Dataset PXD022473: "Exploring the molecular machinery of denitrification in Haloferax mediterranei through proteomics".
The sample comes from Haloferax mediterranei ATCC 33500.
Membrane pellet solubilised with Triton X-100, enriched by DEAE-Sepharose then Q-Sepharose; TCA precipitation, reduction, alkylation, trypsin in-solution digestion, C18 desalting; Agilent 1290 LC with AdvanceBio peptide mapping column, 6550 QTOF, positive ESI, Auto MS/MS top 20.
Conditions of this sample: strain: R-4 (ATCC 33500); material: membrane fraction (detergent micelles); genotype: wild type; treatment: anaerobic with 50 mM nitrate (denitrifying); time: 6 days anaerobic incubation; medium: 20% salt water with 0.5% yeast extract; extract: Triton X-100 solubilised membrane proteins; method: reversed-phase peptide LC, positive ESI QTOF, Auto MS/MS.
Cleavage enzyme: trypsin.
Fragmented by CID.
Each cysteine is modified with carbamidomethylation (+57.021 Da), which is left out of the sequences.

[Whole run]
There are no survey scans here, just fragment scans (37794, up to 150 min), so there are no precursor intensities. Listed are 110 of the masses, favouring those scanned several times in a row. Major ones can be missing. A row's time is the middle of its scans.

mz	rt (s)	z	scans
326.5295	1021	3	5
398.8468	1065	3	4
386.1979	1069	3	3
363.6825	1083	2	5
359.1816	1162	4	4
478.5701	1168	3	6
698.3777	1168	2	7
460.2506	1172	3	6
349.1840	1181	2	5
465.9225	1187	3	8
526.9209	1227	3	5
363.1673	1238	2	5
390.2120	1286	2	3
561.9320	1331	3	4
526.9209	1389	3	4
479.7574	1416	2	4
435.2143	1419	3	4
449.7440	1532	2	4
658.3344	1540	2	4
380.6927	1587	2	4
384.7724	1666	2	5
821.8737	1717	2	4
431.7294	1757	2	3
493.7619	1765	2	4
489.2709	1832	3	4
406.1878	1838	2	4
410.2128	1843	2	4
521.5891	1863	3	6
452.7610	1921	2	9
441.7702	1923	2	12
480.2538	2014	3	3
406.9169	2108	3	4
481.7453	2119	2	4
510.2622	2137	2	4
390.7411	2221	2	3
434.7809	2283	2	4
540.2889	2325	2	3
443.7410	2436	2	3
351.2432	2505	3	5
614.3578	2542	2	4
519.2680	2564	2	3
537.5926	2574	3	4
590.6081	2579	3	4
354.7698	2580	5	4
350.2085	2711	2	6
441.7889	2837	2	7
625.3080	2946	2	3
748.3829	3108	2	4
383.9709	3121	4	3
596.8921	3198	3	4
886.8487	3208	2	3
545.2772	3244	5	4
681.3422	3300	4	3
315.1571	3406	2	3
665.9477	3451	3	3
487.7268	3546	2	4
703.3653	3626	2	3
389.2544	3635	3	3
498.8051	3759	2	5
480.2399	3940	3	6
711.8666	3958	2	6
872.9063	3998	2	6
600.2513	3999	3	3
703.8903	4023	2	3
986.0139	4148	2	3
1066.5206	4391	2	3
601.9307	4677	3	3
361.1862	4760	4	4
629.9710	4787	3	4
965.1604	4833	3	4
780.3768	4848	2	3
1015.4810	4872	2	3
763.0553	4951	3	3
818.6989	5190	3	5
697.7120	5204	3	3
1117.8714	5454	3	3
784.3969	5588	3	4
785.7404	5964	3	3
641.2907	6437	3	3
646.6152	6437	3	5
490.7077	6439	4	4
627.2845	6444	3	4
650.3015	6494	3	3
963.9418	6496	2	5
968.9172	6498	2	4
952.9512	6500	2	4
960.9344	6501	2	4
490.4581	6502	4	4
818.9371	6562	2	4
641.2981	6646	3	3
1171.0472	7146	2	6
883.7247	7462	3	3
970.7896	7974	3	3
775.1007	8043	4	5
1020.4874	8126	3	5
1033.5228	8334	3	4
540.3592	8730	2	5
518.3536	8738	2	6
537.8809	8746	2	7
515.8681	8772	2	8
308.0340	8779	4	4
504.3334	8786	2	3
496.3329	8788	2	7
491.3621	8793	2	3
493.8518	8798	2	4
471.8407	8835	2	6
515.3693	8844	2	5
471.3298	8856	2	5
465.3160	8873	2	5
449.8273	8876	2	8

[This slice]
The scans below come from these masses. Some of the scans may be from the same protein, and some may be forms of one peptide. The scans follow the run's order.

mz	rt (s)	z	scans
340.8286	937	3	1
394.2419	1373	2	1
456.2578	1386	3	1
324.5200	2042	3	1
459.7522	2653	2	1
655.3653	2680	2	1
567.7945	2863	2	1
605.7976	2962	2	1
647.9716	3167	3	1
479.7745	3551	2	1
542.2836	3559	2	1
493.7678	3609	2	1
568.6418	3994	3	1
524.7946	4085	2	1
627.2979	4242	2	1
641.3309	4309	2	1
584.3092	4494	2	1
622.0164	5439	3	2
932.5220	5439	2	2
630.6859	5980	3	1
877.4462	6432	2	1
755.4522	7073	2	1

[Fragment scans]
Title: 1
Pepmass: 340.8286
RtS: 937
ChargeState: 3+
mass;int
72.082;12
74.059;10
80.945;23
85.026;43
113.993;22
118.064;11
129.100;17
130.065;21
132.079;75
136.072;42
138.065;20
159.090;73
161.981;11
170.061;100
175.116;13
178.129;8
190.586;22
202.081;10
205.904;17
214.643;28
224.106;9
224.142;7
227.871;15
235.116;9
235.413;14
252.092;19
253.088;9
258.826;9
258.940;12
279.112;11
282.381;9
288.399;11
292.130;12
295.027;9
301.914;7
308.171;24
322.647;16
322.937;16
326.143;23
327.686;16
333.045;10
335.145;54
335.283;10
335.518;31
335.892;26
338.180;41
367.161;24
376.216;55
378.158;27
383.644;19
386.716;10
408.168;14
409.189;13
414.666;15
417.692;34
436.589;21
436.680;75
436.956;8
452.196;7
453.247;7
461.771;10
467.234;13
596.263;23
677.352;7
Proposed peptides:
- WTHEEYR (90%)
Labelled peaks:
mz,ion
74.059,immonium T
136.072,immonium Y
159.090,immonium W
175.116,y1
335.145,prec-17^3
338.180,y2
367.161,y5^2
414.666,b6-18^2
417.692,y6^2
467.234,y3
596.263,y4

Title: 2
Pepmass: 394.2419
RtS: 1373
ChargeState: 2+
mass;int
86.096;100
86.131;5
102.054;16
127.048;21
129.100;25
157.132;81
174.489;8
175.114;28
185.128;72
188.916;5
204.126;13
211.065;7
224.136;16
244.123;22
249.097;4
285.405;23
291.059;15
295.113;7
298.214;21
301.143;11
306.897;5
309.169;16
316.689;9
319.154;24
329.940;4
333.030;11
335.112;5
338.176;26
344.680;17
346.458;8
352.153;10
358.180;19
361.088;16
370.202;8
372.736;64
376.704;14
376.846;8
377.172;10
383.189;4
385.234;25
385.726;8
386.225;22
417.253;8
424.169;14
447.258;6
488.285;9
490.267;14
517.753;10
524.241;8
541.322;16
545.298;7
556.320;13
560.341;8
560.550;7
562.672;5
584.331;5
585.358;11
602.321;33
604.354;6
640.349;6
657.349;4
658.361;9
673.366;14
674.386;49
Proposed peptides: no confident match

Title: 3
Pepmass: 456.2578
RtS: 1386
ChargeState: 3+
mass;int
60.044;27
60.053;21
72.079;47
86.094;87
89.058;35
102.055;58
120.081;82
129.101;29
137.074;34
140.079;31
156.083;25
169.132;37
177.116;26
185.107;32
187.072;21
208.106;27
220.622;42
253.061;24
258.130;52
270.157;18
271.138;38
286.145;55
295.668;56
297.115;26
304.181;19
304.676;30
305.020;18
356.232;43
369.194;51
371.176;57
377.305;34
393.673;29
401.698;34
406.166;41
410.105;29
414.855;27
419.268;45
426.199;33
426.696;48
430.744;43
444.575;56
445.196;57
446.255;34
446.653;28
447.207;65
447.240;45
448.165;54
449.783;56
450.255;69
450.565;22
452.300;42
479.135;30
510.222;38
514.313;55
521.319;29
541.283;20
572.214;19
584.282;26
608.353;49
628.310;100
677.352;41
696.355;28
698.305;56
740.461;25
Proposed peptides:
- RVPVSSLSTAHGR (99%)
Labelled peaks:
mz,ion
60.044,immonium S
72.079,immonium V
86.094,immonium L/I
120.081,b2-17^2
177.116,b3^2
185.107,y3^2
220.622,y4^2
304.676,b6-18^2
369.194,y3
450.255,prec-18^3
452.300,b4
521.319,b5-18
541.283,y5
608.353,b6-18
628.310,y6

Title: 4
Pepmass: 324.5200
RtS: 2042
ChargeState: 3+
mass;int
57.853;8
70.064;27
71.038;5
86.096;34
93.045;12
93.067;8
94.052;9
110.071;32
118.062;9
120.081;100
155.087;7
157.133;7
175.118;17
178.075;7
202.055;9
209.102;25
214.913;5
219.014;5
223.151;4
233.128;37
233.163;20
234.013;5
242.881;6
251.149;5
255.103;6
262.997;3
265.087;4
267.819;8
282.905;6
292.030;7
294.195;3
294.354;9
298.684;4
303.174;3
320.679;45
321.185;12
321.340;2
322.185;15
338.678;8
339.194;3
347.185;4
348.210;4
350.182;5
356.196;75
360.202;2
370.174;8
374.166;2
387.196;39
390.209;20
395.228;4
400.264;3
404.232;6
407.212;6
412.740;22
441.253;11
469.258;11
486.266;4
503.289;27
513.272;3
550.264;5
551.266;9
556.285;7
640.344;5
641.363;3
Proposed peptides:
- FLAHLSGAR (99%)
Labelled peaks:
mz,ion
86.096,immonium L/I
110.071,immonium H
120.081,immonium F
175.118,y1
209.102,internal AH
233.163,a2
251.149,internal HL
303.174,y3
320.679,y6^2
322.185,internal LAH
356.196,y7^2
390.209,y4
404.232,y8-17^2
412.740,y8^2
469.258,b4
486.266,y5-17
503.289,y5
640.344,y6

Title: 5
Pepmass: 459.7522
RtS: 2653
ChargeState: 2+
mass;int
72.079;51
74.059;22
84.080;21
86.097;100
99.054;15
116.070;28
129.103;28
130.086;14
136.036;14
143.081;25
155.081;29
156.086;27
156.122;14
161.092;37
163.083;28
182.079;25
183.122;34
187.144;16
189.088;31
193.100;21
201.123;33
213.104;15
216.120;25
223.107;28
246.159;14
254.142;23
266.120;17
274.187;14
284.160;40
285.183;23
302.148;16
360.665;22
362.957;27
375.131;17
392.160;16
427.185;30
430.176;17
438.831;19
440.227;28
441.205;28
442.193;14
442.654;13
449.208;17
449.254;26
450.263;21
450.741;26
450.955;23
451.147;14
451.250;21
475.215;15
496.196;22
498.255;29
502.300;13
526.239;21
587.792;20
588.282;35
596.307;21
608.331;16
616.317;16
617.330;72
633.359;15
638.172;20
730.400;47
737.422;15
Proposed peptides:
- STLDDIVR (95%)
Labelled peaks:
mz,ion
72.079,immonium V
86.097,immonium L/I
161.092,a2
189.088,b2
274.187,y2
284.160,b3-18
450.741,prec-18^2
502.300,y4
617.330,y5
730.400,y6

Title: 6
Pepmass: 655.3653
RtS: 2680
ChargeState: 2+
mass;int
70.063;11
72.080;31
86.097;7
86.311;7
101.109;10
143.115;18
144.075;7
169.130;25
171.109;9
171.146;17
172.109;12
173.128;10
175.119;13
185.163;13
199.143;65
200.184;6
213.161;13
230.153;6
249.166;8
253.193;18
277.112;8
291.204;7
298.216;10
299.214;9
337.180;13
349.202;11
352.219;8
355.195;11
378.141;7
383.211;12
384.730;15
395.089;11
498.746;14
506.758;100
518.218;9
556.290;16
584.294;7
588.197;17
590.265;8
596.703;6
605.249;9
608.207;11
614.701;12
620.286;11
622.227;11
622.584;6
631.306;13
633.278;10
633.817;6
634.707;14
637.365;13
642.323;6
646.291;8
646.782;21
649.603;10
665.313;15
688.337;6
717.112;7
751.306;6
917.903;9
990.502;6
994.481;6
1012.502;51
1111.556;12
Proposed peptides:
- VVVPVANPETER (90%)
Labelled peaks:
mz,ion
70.063,immonium P
72.080,immonium V
171.146,a2
175.119,y1
199.143,b2
298.216,b3
506.758,y9^2
556.290,y10^2
631.306,y5
994.481,y9-18
1012.502,y9
1111.556,y10

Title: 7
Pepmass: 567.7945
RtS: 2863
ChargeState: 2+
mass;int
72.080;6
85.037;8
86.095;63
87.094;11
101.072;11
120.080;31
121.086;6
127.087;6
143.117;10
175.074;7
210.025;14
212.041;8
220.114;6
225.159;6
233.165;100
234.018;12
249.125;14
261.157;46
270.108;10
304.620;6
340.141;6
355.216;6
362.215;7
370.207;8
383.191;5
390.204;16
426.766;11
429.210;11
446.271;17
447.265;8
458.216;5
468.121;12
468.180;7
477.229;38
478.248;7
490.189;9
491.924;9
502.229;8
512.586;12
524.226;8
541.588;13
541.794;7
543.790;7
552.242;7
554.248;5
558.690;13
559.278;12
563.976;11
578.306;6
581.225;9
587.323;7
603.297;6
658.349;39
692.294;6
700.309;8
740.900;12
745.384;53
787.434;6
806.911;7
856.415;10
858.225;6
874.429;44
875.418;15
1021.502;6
Proposed peptides:
- LFESPDGITR (99%)
Labelled peaks:
mz,ion
86.095,immonium L/I
120.080,immonium F
121.086,immonium F iso1
233.165,a2
261.157,b2
270.108,internal PDG
383.191,internal PDGI
390.204,b3
429.210,y8-17^2
446.271,y4
477.229,b4
559.278,prec-17^2
658.349,y6
745.384,y7
856.415,y8-18
874.429,y8
1021.502,y9

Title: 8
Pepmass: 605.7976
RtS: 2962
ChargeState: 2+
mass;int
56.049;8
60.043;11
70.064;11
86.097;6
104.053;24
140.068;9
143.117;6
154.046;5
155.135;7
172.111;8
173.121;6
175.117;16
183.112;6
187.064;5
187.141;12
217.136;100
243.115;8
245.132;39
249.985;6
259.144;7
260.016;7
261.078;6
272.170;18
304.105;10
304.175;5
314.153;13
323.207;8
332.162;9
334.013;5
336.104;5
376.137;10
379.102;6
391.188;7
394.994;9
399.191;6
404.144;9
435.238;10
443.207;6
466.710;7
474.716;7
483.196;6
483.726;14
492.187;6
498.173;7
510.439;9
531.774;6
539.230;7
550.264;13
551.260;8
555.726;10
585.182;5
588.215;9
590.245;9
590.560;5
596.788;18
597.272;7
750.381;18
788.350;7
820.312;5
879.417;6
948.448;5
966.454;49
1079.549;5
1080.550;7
Proposed peptides:
- MLSESIDYPR (99%)
Labelled peaks:
mz,ion
70.064,immonium P
86.097,immonium L/I
104.053,immonium M
175.117,y1
217.136,a2
245.132,b2
272.170,y2
314.153,b3-18
332.162,b3
435.238,y3
474.716,y8-18^2
483.726,y8^2
550.264,y4
596.788,prec-18^2
597.272,prec-17^2
750.381,y6
879.417,y7
948.448,y8-18
966.454,y8
1079.549,y9
1080.550,y9 iso1

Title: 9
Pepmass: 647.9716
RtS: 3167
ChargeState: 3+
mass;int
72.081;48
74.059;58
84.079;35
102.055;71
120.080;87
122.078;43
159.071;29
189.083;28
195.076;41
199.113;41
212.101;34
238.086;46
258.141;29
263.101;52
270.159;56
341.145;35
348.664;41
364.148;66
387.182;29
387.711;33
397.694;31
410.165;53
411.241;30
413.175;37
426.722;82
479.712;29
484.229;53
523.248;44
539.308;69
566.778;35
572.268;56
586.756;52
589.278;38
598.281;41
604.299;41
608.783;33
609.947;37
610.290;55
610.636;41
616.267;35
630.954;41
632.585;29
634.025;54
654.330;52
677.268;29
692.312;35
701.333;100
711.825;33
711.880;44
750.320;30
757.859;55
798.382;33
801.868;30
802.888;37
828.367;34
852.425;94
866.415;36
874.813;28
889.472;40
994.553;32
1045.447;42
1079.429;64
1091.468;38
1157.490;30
Proposed peptides:
- NPESIGETFDPTDGAVHR (98%)
Labelled peaks:
mz,ion
72.081,immonium V
74.059,immonium T
102.055,immonium E
120.080,immonium F
195.076,b2-17
212.101,b2
270.159,y5^2
341.145,b3
364.148,internal TFD
387.182,internal ESIG
410.165,b4-18
411.241,y3
426.722,y8^2
484.229,y9^2
523.248,b5-18
539.308,y5
598.281,b6
654.330,y6
692.312,y13-18^2
701.333,y13^2
757.859,y14^2
828.367,b8
852.425,y8

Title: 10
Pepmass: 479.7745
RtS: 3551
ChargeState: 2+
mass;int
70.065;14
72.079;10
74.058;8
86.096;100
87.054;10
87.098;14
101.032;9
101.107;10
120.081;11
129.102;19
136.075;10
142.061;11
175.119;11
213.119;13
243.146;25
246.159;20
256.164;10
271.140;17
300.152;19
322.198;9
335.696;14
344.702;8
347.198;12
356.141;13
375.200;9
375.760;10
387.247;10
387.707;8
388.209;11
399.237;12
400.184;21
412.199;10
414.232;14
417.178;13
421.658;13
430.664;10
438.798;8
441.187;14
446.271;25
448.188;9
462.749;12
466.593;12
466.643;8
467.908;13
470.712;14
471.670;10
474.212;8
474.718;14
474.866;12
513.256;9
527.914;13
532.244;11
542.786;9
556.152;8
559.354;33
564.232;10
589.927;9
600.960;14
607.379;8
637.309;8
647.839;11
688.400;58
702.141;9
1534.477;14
Proposed peptides:
- (carb)-GGLELVTAR (85%)
Labelled peaks:
mz,ion
72.079,immonium V
86.096,immonium L/I
175.119,y1
243.146,a3
246.159,y2
271.140,b3
335.696,y6-18^2
344.702,y6^2
347.198,y3
400.184,b4
446.271,y4
559.354,y5
688.400,y6

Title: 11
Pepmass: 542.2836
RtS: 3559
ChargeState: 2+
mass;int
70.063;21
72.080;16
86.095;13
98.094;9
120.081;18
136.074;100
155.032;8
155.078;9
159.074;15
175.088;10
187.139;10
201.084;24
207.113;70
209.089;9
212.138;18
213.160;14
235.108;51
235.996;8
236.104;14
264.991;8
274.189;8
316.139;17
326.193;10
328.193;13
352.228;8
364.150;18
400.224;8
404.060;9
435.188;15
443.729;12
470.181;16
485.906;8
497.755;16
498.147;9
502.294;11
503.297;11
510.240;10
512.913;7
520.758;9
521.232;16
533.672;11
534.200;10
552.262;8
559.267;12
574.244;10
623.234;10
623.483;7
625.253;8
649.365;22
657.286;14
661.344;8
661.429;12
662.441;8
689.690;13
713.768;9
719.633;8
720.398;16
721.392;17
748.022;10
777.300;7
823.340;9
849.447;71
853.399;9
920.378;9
Proposed peptides:
- YAEAFDIVR (90%)
Labelled peaks:
mz,ion
72.080,immonium V
86.095,immonium L/I
120.081,immonium F
136.074,immonium Y
207.113,a2
213.160,internal IV
235.108,b2
274.189,y2
364.150,b3
435.188,b4
502.294,y4
649.365,y5
720.398,y6
849.447,y7

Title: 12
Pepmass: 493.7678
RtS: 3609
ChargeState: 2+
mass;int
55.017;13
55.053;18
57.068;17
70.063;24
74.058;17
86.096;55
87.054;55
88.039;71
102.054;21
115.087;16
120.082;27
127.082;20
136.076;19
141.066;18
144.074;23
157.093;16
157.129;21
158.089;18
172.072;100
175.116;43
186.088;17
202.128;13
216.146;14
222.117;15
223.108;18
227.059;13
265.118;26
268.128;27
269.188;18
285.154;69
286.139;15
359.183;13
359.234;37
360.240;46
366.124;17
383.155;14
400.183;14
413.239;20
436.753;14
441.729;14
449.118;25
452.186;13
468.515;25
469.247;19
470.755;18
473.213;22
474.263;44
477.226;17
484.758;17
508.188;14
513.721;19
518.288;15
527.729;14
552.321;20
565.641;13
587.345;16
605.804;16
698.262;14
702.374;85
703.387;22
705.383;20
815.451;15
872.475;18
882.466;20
Proposed peptides:
- NGLDLDALR (99%)
Labelled peaks:
mz,ion
86.096,immonium L/I
87.054,a1
88.039,immonium D
144.074,a2
158.089,y1-17
172.072,b2
175.116,y1
268.128,b3-17
285.154,b3
286.139,internal GLD
359.234,y3
383.155,b4-17
400.183,b4
413.239,internal LDAL
436.753,y8^2
474.263,y4
484.758,prec-18^2
587.345,y5
702.374,y6
815.451,y7
872.475,y8

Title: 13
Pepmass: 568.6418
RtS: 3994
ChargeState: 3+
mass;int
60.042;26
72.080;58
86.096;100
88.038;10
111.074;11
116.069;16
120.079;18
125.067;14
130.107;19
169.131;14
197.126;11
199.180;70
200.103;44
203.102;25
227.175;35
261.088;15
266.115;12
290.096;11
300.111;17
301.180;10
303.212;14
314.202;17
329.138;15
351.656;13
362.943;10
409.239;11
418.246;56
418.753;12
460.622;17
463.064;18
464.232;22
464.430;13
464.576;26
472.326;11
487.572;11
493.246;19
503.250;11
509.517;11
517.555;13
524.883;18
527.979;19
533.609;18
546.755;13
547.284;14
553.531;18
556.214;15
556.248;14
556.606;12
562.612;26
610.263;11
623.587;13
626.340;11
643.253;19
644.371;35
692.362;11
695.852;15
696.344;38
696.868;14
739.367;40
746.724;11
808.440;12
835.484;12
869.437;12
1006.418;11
Proposed peptides:
- LLSPVEDDPHELLAR (90%)
Labelled peaks:
mz,ion
72.080,immonium V
86.096,immonium L/I
88.038,immonium D
199.180,a2
227.175,b2
314.202,b3
409.239,y7-18^2
418.246,y7^2
472.326,y4
493.246,y13^3
695.852,y12^2
739.367,y13^2
835.484,y7
869.437,b8

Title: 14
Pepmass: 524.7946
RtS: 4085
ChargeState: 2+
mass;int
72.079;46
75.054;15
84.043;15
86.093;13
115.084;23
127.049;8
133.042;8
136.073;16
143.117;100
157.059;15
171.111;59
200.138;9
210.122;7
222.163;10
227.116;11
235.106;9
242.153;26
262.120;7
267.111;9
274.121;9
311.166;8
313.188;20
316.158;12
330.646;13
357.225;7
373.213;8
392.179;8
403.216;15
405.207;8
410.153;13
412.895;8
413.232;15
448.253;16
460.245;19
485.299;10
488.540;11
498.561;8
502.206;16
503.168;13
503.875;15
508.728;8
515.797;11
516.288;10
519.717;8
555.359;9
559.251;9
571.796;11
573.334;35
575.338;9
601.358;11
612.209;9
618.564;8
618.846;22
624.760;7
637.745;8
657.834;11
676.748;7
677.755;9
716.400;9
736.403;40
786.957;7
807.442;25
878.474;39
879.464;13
Proposed peptides:
- GIAAYLDAVR (99%)
Labelled peaks:
mz,ion
72.079,immonium V
136.073,immonium Y
143.117,a2
171.111,b2
235.106,internal AY
242.153,b3
313.188,b4
460.245,y4
515.797,prec-18^2
516.288,prec-17^2
573.334,y5
736.403,y6
807.442,y7
878.474,y8

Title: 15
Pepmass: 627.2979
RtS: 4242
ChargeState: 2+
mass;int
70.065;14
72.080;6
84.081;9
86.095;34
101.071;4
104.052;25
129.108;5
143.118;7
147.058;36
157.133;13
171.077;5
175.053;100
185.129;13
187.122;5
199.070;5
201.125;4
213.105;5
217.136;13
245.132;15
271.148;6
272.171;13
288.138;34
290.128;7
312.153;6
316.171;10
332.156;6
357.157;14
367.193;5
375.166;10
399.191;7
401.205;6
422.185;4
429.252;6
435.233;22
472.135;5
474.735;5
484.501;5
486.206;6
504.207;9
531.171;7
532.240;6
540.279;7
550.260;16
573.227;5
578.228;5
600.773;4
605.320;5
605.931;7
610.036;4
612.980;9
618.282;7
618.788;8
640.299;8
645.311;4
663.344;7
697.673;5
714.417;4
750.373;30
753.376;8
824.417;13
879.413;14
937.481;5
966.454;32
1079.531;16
Relative to scan 8, this peptide measures about 43.00 Da heavier. Recurring here: that scan's y2, y3, y4, y6, y7, y8 and y9. Moved by the same mass: scan 8's b2 to 288.138, b3 to 375.166.
Proposed peptides:
- (carb)-MLSESIDYPR (90%)
Labelled peaks:
mz,ion
70.065,immonium P
86.095,immonium L/I
104.052,immonium M
147.058,a1
175.053,b1
201.125,internal LS
272.171,y2
288.138,b2
357.157,b3-18
375.166,b3
435.233,y3
486.206,b4-18
504.207,b4
540.279,y9^2
550.260,y4
573.227,b5-18
618.282,prec-18^2
618.788,prec-17^2
663.344,y5
750.373,y6
879.413,y7
966.454,y8
1079.531,y9

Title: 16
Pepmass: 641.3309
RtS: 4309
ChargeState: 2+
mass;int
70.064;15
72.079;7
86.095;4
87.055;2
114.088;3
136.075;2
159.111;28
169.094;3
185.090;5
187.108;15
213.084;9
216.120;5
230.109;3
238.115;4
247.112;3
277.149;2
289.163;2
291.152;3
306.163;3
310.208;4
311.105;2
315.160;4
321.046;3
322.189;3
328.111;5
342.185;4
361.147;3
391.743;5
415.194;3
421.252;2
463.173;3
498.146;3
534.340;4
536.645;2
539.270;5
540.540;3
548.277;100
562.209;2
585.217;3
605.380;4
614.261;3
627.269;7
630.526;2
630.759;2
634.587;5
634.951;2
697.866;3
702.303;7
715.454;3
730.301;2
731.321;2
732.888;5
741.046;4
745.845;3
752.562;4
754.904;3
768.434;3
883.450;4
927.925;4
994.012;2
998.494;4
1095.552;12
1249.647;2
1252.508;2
Proposed peptides:
- SVPDDYALVFR (99%)
Labelled peaks:
mz,ion
70.064,immonium P
72.079,immonium V
86.095,immonium L/I
136.075,immonium Y
159.111,a2
187.108,b2
322.189,y2
328.111,internal PDD
421.252,y3
534.340,y4
539.270,y9-18^2
548.277,y9^2
605.380,y5
730.301,b7-18
768.434,y6
883.450,y7
998.494,y8
1095.552,y9

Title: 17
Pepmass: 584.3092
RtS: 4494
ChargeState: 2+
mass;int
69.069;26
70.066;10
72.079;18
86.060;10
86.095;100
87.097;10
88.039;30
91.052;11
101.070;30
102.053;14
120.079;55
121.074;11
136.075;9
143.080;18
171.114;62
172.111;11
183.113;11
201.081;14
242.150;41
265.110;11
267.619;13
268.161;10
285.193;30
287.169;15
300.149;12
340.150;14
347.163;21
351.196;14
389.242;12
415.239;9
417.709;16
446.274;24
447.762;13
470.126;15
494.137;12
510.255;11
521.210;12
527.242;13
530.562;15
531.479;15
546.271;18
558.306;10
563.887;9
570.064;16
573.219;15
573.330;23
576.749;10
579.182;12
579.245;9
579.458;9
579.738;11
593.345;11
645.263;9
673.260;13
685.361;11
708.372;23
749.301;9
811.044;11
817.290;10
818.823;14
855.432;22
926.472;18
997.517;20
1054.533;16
Proposed peptides:
- IGAAFDFGTLR (99%)
Labelled peaks:
mz,ion
86.095,immonium L/I
87.097,immonium L/I iso1
88.039,immonium D
120.079,immonium F
171.114,b2
242.150,b3
446.274,y4
593.345,y5
708.372,y6
855.432,y7
926.472,y8
997.517,y9
1054.533,y10

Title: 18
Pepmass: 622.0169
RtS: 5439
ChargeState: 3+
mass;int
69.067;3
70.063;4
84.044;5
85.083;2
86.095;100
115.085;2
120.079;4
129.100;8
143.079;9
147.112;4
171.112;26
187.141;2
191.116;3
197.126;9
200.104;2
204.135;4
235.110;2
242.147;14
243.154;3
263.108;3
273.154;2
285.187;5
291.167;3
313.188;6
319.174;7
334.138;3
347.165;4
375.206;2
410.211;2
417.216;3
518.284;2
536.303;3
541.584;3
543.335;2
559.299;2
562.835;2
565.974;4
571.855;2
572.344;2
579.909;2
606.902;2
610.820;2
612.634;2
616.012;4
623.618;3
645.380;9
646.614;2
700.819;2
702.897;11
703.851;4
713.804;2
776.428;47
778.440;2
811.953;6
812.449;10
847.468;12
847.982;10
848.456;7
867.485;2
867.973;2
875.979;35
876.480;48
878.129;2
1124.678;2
Proposed peptides:
- IGAAFDFGTLRPILTSGK (99%)
Labelled peaks:
mz,ion
70.063,immonium P
86.095,immonium L/I
120.079,immonium F
147.112,y1
171.112,b2
200.104,internal GAA
204.135,y2
242.147,b3
273.154,y3-18
291.167,y3
313.188,b4
334.138,internal AFD
543.335,y10^2
562.835,y11-18^2
571.855,y11^2
616.012,prec-18^3
645.380,y12^2
702.897,y13^2
776.428,y14^2
778.440,b15-18^2
811.953,y15^2
812.449,y15^2 iso1
847.468,y16^2
875.979,y17^2
876.480,y17^2 iso1
1124.678,y11-18

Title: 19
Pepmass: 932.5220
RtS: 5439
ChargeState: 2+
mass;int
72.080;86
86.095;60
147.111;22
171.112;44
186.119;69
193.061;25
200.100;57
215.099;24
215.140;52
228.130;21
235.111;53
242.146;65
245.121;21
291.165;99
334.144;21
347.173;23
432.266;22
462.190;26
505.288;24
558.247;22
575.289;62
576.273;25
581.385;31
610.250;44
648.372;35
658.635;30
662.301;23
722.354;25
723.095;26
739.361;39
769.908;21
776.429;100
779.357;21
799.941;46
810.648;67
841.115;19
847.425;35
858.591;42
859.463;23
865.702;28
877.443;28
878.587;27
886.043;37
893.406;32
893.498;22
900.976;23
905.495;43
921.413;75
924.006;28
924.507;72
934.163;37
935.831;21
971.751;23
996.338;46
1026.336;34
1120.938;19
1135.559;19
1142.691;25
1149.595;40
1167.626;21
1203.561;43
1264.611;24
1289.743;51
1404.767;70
Same neutral mass as scan 18, at another charge and at about the same time. The peaks in common include that scan's b2, b3, y1, y3 and y14^2.
Proposed peptides:
- IGAAFDFGTLRPILTSGK (99%)
Labelled peaks:
mz,ion
86.095,immonium L/I
147.111,y1
171.112,b2
200.100,internal GAA
242.146,b3
291.165,y3
505.288,y5
575.289,b6
722.354,b7
776.429,y14^2
779.357,b8
859.463,b17^2
924.006,prec-17^2
1142.691,y11
1149.595,b11
1289.743,y12
1404.767,y13

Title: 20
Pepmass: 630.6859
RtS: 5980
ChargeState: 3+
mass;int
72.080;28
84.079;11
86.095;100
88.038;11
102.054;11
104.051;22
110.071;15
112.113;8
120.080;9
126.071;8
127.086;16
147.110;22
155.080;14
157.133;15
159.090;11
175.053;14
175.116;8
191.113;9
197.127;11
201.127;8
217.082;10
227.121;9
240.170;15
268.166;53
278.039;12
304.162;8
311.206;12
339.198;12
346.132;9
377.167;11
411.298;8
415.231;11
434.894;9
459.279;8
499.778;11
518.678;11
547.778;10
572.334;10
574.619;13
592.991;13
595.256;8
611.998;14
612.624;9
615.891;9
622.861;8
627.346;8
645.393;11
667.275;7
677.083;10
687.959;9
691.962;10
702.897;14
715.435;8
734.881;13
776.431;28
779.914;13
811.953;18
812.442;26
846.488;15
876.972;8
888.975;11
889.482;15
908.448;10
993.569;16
Proposed peptides:
- (+26)-IGAAFDFGTLRPILTSGK (35%)
Labelled peaks:
mz,ion
86.095,immonium L/I
88.038,immonium D
112.113,a1
120.080,immonium F
147.110,y1
197.127,b2
240.170,a3
268.166,b3
311.206,a4
339.198,b4
645.393,y12^2
702.897,y13^2
715.435,y7
776.431,y14^2
811.953,y15^2

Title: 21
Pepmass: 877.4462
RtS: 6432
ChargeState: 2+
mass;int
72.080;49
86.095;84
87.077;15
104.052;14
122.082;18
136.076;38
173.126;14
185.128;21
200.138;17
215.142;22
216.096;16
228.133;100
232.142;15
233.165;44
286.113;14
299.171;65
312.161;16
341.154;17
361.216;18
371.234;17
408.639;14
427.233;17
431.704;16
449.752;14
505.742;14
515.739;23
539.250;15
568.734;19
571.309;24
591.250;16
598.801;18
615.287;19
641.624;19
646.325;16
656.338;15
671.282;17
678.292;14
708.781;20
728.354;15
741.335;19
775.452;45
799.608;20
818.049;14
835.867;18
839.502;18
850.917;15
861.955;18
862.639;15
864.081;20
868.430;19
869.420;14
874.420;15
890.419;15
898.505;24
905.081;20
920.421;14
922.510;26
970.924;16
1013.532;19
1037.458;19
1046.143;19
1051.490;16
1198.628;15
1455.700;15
Proposed peptides:
- NLAAGEFEFPLSFVGR (90%)
Labelled peaks:
mz,ion
72.080,immonium V
86.095,immonium L/I
200.138,a2
228.133,b2
232.142,y2
299.171,b3
427.233,b5
539.250,b6-17
728.354,y13^2
775.452,y7
868.430,prec-18^2
922.510,y8
1198.628,y10
1455.700,y13

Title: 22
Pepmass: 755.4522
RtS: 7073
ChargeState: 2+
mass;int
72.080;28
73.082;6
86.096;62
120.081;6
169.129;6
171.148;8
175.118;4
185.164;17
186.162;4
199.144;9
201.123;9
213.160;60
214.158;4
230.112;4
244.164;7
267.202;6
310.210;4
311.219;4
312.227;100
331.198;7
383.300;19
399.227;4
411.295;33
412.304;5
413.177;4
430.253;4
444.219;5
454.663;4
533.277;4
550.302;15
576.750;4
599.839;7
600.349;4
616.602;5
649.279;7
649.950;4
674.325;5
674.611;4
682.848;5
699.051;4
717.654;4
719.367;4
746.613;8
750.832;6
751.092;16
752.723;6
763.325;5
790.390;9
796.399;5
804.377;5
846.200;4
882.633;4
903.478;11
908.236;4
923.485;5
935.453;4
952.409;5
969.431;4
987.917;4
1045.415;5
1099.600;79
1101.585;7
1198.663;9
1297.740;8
Proposed peptides:
- LVVVPVLAWTAWR (99%)
Labelled peaks:
mz,ion
72.080,immonium V
73.082,immonium V iso1
86.096,immonium L/I
171.148,internal VV-28
175.118,y1
185.164,a2
199.144,internal VV
213.160,b2
310.210,internal PVL
312.227,b3
383.300,a4
411.295,b4
533.277,y4
550.302,y9^2
599.839,y10^2
719.367,y5
790.390,y6
903.478,y7
1099.600,y9
1198.663,y10
1297.740,y11

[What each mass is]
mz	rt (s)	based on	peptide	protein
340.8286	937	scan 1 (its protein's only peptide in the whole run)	WTHEEYR	scm (rests on one peptide)
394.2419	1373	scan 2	unknown	-
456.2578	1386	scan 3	RVPVSSLSTAHGR	pppA
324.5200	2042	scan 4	FLAHLSGAR	Methyltransferase (I3R4K5)
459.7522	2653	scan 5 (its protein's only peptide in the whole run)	STLDDIVR	Uncharacterized protein (I3RBB9) (rests on one peptide)
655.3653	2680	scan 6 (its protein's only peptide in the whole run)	VVVPVANPETER	cat1 (rests on one peptide)
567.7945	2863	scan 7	LFESPDGITR	pppA
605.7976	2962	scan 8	MLSESIDYPR	DUF4013 domain-containing protein (I3R8I6)
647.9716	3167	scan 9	NPESIGETFDPTDGAVHR	pppA
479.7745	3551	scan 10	(carb)-GGLELVTAR	pppA
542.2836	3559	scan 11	YAEAFDIVR	Methyltransferase (I3R4K5)
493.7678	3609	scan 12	NGLDLDALR	pppA
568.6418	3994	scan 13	LLSPVEDDPHELLAR	Uncharacterized protein (I3R5B2)
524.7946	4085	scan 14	GIAAYLDAVR	Methyltransferase (I3R4K5)
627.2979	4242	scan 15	(carb)-MLSESIDYPR	DUF4013 domain-containing protein (I3R8I6)
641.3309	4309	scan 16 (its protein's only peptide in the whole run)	SVPDDYALVFR	DUF192 domain-containing protein (M0IZT8) (rests on one peptide)
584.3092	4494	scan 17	IGAAFDFGTLR	DUF4013 domain-containing protein (I3R8I6)
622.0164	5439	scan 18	IGAAFDFGTLRPILTSGK	DUF4013 domain-containing protein (I3R8I6)
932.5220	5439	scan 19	IGAAFDFGTLRPILTSGK	DUF4013 domain-containing protein (I3R8I6)
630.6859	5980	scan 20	(+26)-IGAAFDFGTLRPILTSGK (only a guess)	DUF4013 domain-containing protein (I3R8I6), if the peptide is right
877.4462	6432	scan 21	NLAAGEFEFPLSFVGR	pppA
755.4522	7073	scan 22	LVVVPVLAWTAWR	pppA

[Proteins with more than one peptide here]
- Scans 3, 7, 9, 10, 12, 21 and 22: 7 peptides of A24 family peptidase (pppA, I3R8U1). These scans cover residues 13-25, 152-199, 221-238 and 290-298 of its 337 residues.
- Scans 4, 11 and 14: 3 peptides of Methyltransferase (HFX_1457, I3R4K5). These scans cover residues 48-56, 138-146 and 190-199 of its 222 residues.
- Scans 8, 15, 17, 18 and 19: 3 peptides of DUF4013 domain-containing protein (HFX_2876, I3R8I6). These scans cover residues 1-10 and 146-163 of its 240 residues. Scan 20 may belong here too.